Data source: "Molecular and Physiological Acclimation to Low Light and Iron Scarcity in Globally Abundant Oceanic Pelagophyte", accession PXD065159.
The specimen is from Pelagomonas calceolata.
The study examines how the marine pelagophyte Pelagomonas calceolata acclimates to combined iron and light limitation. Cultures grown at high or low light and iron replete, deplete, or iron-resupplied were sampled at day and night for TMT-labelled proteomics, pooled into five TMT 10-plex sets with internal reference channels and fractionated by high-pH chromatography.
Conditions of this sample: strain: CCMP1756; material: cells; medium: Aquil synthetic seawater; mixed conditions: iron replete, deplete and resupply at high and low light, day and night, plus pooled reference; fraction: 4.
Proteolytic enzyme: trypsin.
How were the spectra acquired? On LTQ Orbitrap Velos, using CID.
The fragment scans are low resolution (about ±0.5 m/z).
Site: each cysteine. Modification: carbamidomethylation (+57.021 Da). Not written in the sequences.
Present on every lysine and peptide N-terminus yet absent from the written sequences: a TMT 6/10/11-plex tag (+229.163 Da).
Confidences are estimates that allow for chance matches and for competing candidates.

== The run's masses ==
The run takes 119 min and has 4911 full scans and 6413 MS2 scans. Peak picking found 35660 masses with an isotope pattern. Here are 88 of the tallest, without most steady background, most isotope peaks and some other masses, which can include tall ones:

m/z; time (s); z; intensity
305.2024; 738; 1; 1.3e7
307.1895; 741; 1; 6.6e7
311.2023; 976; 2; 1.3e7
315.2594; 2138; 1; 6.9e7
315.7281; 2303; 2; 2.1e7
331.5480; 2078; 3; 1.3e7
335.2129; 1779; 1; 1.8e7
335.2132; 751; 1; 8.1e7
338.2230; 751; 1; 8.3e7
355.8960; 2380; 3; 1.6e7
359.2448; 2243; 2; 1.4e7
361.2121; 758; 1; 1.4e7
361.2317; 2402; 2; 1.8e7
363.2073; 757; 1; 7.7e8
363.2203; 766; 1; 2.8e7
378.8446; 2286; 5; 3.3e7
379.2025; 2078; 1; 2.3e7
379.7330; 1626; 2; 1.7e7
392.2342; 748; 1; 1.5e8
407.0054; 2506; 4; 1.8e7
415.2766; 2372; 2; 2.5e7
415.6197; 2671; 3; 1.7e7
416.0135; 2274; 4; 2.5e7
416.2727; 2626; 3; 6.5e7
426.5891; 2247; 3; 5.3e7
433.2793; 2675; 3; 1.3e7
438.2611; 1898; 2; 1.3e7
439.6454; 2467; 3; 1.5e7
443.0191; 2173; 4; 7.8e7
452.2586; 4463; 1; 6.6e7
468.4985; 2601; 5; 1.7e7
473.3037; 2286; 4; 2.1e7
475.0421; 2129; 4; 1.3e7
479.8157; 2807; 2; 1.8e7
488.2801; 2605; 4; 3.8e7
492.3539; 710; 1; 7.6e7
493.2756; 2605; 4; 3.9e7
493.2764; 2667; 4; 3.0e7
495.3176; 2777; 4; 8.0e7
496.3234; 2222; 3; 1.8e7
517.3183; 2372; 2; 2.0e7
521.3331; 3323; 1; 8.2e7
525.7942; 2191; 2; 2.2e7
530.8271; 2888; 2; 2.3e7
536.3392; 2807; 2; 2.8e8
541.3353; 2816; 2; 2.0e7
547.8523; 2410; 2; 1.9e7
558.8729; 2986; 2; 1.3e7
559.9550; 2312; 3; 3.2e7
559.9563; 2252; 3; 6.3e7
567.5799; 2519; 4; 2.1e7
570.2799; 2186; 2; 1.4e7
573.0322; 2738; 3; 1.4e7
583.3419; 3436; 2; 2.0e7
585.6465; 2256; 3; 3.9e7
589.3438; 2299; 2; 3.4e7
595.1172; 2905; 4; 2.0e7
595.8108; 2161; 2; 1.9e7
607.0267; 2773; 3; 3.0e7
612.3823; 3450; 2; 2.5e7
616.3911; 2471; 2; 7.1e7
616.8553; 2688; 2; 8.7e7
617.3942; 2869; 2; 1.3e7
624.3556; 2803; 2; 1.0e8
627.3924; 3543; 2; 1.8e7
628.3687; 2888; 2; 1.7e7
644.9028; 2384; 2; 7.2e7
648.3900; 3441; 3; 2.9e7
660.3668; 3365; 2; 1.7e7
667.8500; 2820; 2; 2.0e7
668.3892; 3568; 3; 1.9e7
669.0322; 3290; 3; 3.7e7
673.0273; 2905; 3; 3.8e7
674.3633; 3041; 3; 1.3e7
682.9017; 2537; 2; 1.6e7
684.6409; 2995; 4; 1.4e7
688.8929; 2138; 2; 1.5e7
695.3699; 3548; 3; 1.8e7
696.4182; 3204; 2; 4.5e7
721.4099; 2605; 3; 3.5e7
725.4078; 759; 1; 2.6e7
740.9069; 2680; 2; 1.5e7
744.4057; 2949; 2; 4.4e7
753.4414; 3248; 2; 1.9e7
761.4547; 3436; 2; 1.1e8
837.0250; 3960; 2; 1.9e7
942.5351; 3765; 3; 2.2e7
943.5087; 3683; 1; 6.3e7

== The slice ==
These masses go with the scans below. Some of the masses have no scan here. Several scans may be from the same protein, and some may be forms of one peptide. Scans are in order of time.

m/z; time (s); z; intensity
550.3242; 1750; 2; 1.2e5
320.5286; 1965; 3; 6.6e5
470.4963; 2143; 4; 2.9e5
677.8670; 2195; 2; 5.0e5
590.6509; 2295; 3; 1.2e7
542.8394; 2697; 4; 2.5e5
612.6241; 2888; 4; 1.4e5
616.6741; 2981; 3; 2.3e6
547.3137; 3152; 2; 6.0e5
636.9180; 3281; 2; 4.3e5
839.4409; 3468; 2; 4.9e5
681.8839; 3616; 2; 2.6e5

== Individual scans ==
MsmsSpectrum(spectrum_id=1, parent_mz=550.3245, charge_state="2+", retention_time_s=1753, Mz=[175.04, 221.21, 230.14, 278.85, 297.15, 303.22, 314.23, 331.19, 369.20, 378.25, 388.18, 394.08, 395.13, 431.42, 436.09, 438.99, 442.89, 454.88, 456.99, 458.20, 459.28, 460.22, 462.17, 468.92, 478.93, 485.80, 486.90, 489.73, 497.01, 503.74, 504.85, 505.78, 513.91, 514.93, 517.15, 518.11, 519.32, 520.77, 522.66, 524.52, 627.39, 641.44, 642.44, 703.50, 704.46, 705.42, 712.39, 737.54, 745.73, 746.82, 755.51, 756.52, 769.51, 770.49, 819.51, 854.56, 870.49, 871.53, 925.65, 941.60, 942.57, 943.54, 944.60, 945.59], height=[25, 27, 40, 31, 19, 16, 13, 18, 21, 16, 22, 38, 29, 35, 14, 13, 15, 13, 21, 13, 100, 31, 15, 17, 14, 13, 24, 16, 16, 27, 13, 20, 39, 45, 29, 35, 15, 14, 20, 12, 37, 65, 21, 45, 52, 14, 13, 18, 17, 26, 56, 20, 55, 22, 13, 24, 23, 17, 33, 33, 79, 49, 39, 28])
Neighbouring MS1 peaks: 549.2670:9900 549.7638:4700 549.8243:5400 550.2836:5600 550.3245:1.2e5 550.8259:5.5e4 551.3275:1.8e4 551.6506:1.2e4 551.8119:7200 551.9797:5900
ID: TGAPAQVAR
ID confidence: probable, 95%
Source protein: Band 7 domain-containing protein (PCAL00307_LOCUS6207, A0A7S3ZQL3)
Marked peaks: 459.28: b3 | 641.44: y6 | 755.51: b6 | 769.51: y8 | 627.39: b5 | 431.42: a3 | 925.65: b8 | 460.22: b3 iso1 | 175.04: y1 | 854.56: b7 | 388.18: b2 | 770.49: y8 iso1 | 642.44: y6 iso1 | 756.52: b6 iso1 | 737.54: b6-H2O | 331.19: b1 | 303.22: a1 | 712.39: y7

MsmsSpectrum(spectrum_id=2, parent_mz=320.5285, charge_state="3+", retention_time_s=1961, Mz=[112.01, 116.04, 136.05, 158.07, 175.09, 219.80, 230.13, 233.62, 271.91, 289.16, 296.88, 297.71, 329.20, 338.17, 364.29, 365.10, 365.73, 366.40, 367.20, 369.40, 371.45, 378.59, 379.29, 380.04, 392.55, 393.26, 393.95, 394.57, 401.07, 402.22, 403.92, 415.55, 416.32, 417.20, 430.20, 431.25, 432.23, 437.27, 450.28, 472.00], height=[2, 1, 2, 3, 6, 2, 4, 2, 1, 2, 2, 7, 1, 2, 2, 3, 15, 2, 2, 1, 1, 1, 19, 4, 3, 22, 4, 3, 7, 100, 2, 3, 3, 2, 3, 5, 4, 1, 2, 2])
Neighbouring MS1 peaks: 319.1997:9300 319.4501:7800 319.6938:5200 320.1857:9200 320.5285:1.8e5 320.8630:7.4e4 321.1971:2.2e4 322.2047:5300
ID: not identified

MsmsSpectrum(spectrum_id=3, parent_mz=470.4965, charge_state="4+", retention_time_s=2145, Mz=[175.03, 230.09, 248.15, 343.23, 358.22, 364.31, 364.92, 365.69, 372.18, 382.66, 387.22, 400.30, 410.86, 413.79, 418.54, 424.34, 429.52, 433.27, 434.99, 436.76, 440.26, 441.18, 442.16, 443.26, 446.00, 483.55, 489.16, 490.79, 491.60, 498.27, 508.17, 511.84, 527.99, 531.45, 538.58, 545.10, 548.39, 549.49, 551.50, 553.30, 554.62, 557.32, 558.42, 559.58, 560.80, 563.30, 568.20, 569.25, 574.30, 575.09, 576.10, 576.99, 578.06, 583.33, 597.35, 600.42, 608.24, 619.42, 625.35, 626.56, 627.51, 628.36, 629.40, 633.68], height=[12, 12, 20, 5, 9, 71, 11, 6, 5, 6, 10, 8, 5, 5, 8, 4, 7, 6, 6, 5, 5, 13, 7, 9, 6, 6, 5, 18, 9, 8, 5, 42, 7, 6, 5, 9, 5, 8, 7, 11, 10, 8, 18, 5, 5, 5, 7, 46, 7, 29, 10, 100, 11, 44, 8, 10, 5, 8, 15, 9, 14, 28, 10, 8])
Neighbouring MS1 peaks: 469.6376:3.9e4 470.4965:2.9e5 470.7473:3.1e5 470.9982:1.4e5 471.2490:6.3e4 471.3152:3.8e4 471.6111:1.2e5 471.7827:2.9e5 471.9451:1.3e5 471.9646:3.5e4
ID: unassigned

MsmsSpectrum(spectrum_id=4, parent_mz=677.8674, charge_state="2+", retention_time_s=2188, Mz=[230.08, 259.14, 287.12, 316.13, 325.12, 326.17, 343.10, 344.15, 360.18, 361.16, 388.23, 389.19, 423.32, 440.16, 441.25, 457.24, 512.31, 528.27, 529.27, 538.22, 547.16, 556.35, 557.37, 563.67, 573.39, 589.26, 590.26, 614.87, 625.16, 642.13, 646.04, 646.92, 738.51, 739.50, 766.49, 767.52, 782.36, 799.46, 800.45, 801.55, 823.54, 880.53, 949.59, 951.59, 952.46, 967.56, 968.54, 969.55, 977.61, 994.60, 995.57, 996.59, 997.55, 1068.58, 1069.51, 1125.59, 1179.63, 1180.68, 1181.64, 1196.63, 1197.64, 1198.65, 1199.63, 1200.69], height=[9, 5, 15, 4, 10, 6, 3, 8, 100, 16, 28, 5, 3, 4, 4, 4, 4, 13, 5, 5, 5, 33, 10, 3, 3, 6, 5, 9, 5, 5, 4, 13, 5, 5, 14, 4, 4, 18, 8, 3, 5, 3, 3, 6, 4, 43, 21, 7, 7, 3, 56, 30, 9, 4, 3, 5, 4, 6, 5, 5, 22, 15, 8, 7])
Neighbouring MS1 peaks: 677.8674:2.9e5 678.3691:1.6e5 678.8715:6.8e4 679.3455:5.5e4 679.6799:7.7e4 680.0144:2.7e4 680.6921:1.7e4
ID: GTPAPLGGDGQR
ID confidence: secure, 99%
Source protein: FHA domain-containing protein (PECAL_4P05810, A0A8J2X0C4)
Marked peaks: 360.18: y3 | 995.57: b9 | 967.56: y10 | 556.35: b4 | 996.59: b9 iso1 | 388.23: b2 | 968.54: y10 iso1 | 799.46: y8 | 361.16: y3 iso1 | 287.12: b1 | 766.49: b6 | 528.27: a4 | 557.37: b4 iso1 | 800.45: y8 iso1 | 977.61: b9-H2O | 589.26: y6 | 1180.68: b11 | 823.54: b7 | 389.19: b2 iso1 | 738.51: a6 | 259.14: a1 | 1181.64: b11 iso1 | 767.52: b6 iso1 | 782.36: y8-NH3 | 1068.58: y11 | 880.53: b8 | 949.59: y10-H2O

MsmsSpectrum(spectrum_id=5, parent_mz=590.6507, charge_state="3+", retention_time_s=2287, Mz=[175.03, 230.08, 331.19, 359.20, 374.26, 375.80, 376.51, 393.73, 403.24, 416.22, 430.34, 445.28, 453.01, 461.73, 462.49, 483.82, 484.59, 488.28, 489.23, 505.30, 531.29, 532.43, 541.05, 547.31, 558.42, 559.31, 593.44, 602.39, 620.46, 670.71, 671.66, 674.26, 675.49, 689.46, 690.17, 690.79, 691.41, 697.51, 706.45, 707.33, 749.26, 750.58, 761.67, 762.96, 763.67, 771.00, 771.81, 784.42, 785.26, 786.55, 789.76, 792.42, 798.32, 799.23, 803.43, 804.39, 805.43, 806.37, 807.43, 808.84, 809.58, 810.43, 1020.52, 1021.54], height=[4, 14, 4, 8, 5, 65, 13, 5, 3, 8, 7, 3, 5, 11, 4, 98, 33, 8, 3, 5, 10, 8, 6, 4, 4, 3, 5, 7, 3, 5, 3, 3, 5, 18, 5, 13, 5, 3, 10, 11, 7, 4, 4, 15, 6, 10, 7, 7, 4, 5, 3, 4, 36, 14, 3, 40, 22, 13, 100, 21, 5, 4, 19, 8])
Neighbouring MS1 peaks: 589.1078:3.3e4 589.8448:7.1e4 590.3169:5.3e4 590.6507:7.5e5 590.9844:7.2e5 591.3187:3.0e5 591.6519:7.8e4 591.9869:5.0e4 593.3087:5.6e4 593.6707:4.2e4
ID: EATASDTDKFAR
ID confidence: secure, 99%
Source protein: glutamate-1-semialdehyde 2,1-aminomutase (PECAL_2P07210, A0A8J2WTI9)
Marked peaks: 483.82: y6²⁺ | 375.80: y4²⁺ | 804.39: b6 | 798.32: b11²⁺ | 805.43: b6 iso1 | 1020.52: b8 | 689.46: b5 or b9²⁺ | 762.96: b10²⁺ | 706.45: y11²⁺ | 531.29: b3 | 359.20: b1 | 1021.54: b8 iso1 | 602.39: b4 | 430.34: b2 | 393.73: b6-H2O²⁺ | 750.58: y4 | 175.03: y1 | 331.19: a1 | 620.46: y9²⁺

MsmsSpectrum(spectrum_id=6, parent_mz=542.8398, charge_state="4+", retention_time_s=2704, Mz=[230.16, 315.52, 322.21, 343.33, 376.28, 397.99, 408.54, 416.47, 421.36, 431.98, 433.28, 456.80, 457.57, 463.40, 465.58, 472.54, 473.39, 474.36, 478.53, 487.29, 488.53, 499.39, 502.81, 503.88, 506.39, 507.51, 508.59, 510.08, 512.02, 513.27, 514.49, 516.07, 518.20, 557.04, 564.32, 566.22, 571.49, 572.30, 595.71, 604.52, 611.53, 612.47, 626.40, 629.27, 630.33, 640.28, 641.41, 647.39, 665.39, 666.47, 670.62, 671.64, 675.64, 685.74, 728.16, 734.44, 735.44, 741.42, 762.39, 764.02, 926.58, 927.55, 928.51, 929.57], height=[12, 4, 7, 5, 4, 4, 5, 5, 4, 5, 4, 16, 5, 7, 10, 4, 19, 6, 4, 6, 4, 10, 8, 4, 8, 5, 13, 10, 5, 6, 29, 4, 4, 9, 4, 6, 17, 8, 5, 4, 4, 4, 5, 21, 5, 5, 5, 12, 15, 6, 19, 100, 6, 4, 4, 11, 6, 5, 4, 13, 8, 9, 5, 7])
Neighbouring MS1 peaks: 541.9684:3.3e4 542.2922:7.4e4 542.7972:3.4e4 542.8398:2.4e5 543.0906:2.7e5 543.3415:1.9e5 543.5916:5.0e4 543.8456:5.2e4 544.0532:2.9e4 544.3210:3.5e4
ID: SVARPGDDVLKVPK
ID confidence: secure, 99%
Source protein: cGMP-dependent protein kinase (PCAL00307_LOCUS21404, A0A7S4A749)
Marked peaks: 514.49: b8²⁺ | 629.27: y7²⁺ | 473.39: y2 | 571.49: y6²⁺ | 456.80: b7²⁺ | 465.58: y4²⁺ | 926.58: y13²⁺ | 929.57: y4 | 487.29: b3 | 474.36: y2 iso1 | 376.28: y1

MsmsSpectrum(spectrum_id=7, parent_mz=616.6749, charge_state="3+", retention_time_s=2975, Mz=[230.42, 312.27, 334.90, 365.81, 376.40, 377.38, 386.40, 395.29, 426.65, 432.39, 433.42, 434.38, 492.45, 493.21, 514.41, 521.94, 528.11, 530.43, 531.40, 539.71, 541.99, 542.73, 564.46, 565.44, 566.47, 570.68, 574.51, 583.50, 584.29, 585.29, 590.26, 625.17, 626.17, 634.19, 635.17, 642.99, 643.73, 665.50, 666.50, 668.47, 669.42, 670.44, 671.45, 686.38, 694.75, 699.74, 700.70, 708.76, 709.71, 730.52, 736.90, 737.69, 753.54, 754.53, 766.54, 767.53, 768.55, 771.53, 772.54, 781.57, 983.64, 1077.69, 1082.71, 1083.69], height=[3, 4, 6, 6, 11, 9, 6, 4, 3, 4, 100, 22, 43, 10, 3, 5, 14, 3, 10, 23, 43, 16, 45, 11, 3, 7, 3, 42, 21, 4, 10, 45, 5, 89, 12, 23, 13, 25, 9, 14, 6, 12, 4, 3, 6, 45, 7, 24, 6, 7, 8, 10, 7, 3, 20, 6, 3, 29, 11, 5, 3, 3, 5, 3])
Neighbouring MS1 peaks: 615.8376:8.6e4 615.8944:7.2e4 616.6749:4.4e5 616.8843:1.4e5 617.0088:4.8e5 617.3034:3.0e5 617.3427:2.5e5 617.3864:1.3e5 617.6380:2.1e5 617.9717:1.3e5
ID: HFGVTPDVTTMGK
ID confidence: secure, 99%
Source protein: glutamate-1-semialdehyde 2,1-aminomutase (PECAL_2P07210, A0A8J2WTI9)
Marked peaks: 433.42: y2 | 634.19: b10-H2O²⁺ | 699.74: b11-H2O²⁺ | 564.46: y3 | 492.45: b7²⁺ | 541.99: b8²⁺ | 583.50: b9-H2O²⁺ | 771.53: b5 | 665.50: y4 | 708.76: b11²⁺ | 539.71: y8²⁺ | 642.99: b10²⁺ | 434.38: y2 iso1 | 766.54: y5 | 670.44: b4 | 565.44: y3 iso1 | 772.54: b5 iso1 | 376.40: y1 | 590.26: y9²⁺ | 666.50: y4 iso1 | 736.90: b12²⁺ | 753.54: b5-H2O | 767.53: y5 iso1 | 386.40: b5²⁺ | 1082.71: b8 | 671.45: b4 iso1 | 1077.69: y8 | 754.53: b5-H2O iso1 | 983.64: b7 | 514.41: b2 | 530.43: y8-H2O²⁺ | 1083.69: b8 iso1

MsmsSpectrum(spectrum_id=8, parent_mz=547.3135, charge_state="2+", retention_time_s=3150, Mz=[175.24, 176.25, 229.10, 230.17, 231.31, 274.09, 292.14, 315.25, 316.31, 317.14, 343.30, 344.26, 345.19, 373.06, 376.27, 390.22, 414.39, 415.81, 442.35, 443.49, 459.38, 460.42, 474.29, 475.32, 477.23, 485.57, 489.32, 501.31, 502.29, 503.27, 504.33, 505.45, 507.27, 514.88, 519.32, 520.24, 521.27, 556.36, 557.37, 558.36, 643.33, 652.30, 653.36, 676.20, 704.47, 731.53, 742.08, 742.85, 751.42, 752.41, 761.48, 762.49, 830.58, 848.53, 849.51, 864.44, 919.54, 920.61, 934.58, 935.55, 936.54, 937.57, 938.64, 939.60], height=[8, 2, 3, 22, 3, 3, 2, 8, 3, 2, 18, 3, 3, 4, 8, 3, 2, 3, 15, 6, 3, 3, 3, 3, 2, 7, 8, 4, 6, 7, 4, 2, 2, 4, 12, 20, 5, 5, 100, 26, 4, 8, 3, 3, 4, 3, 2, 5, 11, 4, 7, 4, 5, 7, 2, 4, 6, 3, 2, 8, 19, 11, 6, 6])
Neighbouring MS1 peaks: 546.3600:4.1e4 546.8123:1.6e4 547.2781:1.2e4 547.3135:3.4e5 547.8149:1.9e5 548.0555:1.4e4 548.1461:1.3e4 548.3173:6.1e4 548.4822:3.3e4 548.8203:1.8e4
ID: LVDFGSAR
ID confidence: secure, 99%
Source protein: cGMP-dependent protein kinase (PCAL00307_LOCUS21404, A0A7S4A749)
Marked peaks: 557.37: b3 | 558.36: b3 iso1 | 520.24: y5-NH3 | 343.30: b1 | 442.35: b2 | 519.32: y5-H2O | 751.42: y7 | 315.25: a1 or y3-H2O | 376.27: y7²⁺ | 175.24: y1 | 652.30: y6 | 848.53: b6 | 761.48: b5 | 919.54: b7 | 443.49: b2 iso1 | 521.27: y5-NH3 iso1 | 830.58: b6-H2O | 752.41: y7 iso1 | 704.47: b4 | 762.49: b5 iso1 | 390.22: y4 | 653.36: y6 iso1 | 920.61: b7 iso1 | 414.39: a2 | 849.51: b6 iso1

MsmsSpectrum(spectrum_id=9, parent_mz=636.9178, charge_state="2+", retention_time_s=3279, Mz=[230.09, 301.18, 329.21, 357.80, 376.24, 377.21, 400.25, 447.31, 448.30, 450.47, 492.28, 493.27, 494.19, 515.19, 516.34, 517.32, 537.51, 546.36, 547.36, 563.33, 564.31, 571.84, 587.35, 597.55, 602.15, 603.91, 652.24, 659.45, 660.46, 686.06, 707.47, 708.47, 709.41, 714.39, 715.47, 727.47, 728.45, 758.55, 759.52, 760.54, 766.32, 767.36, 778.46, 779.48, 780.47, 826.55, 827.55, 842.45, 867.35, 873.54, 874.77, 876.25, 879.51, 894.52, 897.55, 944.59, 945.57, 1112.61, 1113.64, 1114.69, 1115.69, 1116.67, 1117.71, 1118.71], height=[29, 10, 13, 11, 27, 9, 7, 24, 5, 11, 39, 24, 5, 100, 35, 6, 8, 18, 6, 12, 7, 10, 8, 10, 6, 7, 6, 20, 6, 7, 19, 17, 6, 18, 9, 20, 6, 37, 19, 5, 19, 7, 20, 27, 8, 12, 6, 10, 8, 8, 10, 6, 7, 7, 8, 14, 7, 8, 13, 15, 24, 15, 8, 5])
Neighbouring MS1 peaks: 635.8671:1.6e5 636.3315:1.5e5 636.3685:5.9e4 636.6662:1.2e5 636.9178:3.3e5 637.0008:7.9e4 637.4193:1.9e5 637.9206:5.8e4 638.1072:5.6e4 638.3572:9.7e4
ID: VADVLVAK
ID confidence: secure, 99%
Source protein: C3H1-type domain-containing protein (PCAL00307_LOCUS19454, A0A7S4A5E1)
Marked peaks: 515.19: b3 | 758.55: y5 | 516.34: b3 iso1 | 376.24: y1 | 447.31: y2 | 727.47: b5 | 659.45: y4 | 759.52: y5 iso1 | 546.36: y3 | 944.59: y7 | 329.21: b1 | 826.55: b6 | 301.18: a1 | 377.21: y1 iso1 | 897.55: b7 | 873.54: y6 | 945.57: y7 iso1 | 400.25: b2 | 879.51: b7-H2O | 728.45: b5 iso1 | 827.55: b6 iso1 | 547.36: y3 iso1 | 660.46: y4 iso1 | 448.30: y2 iso1

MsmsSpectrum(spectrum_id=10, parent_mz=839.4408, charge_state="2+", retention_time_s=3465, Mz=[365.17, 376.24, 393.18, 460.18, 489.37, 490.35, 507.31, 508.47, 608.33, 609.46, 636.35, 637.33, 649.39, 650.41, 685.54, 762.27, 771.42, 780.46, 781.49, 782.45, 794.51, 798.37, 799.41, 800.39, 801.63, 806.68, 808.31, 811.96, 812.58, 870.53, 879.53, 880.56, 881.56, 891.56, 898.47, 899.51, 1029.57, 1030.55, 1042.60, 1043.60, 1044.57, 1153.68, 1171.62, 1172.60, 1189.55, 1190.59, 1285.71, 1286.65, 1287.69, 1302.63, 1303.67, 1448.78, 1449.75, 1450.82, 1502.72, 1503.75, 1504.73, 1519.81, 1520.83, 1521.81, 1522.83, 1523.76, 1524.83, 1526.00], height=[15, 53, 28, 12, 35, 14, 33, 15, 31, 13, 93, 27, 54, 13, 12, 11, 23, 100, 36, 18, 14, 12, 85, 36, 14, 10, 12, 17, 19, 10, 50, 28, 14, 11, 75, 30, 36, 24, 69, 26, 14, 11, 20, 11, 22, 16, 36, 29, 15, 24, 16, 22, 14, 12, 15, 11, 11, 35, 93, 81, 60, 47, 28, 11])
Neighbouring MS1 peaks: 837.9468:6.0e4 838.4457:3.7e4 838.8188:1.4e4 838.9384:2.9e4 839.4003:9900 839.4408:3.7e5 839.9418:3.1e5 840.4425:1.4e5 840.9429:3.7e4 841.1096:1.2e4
ID: YNEYVMCLK
ID confidence: secure, 99%
Source protein: Cytochrome c oxidase subunit (PECAL_3P11900, A0A8J2WWH0)
Marked peaks: 780.46: y4 | 636.35: b3 | 799.41: b4 | 898.47: b5 | 1042.60: y6 | 649.39: y3 | 376.24: y1 | 879.53: y5 | 800.39: b4 iso1 | 781.49: y4 iso1 | 1285.71: y8 | 1029.57: b6 | 489.37: y2 | 507.31: b2 | 608.33: a3 | 899.51: b5 iso1 | 1286.65: y8 iso1 | 393.18: b1 | 880.56: y5 iso1 | 637.33: b3 iso1 | 1043.60: y6 iso1 | 1302.63: b8 | 1030.55: b6 iso1 | 771.42: a4 | 1189.55: b7 | 1171.62: y7 | 1190.59: b7 iso1 | 1303.67: b8 iso1 | 365.17: a1 | 508.47: b2 iso1 | 650.41: y3 iso1 | 1172.60: y7 iso1 | 870.53: a5

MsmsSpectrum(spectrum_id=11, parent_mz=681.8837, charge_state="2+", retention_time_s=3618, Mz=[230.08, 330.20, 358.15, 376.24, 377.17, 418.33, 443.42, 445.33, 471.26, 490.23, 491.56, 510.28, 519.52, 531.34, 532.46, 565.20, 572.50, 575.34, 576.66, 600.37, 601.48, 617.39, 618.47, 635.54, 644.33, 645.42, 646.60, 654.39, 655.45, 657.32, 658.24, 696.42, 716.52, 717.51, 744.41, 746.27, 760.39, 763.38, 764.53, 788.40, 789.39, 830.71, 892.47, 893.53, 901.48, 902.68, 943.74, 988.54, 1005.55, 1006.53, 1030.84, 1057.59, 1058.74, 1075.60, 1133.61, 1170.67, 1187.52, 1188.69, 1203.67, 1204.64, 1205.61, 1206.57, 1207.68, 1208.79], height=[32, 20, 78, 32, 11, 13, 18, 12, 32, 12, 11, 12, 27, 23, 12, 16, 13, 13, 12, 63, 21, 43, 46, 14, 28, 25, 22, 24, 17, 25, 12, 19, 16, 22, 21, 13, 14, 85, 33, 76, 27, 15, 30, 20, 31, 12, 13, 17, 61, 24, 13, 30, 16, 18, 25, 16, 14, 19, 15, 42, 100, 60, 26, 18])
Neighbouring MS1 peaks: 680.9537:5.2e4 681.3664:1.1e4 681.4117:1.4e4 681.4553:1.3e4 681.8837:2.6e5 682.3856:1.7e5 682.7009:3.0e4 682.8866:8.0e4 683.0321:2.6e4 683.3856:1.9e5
ID: QLEGMLSSIR
ID confidence: secure, 99%
Source protein: Dynamin-type G domain-containing protein (PECAL_5P09530, A0A8J2SYS0)
Marked peaks: 763.38: y7 | 358.15: b1 | 788.40: b5 | 600.37: b3 | 1005.55: y9 | 764.53: y7 iso1 | 471.26: b2 | 901.48: b6 | 892.47: y8 | 789.39: b5 iso1 | 657.32: b4 | 1006.53: y9 iso1 | 601.48: b3 iso1 | 330.20: a1 | 893.53: y8 iso1 | 1188.69: b9 | 1075.60: b8 | 988.54: b7 | 1170.67: b9-H2O | 760.39: a5 | 575.34: y5 | 658.24: b4 iso1 | 902.68: b6 iso1

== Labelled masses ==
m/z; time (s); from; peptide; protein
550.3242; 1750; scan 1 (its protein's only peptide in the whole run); TGAPAQVAR; Band 7 domain-containing protein (A0A7S3ZQL3) (rests on one peptide)
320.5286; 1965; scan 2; unlabelled; -
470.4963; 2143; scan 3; unlabelled; -
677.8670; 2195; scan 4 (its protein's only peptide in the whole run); GTPAPLGGDGQR; FHA domain-containing protein (A0A8J2X0C4) (rests on one peptide)
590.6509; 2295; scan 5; EATASDTDKFAR; glutamate-1-semialdehyde 2,1-aminomutase (A0A8J2WTI9)
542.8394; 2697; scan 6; SVARPGDDVLKVPK; cGMP-dependent protein kinase (A0A7S4A749)
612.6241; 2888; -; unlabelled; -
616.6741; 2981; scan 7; HFGVTPDVTTMGK; glutamate-1-semialdehyde 2,1-aminomutase (A0A8J2WTI9)
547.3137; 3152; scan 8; LVDFGSAR; cGMP-dependent protein kinase (A0A7S4A749)
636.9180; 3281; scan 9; VADVLVAK; C3H1-type domain-containing protein (A0A7S4A5E1)
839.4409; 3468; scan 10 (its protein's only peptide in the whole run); YNEYVMCLK; Cytochrome c oxidase subunit (A0A8J2WWH0) (rests on one peptide)
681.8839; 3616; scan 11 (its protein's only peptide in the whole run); QLEGMLSSIR; Dynamin-type G domain-containing protein (A0A8J2SYS0) (rests on one peptide)

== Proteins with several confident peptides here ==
- Scans 5 and 7: 2 peptides of glutamate-1-semialdehyde 2,1-aminomutase (PECAL_2P07210, A0A8J2WTI9). These scans cover residues 280-292 and 396-407 of its 452 residues.
- Scans 6 and 8: 2 peptides of cGMP-dependent protein kinase (PCAL00307_LOCUS21404, A0A7S4A749). These scans cover residues 192-199 and 425-438 of its 742 residues.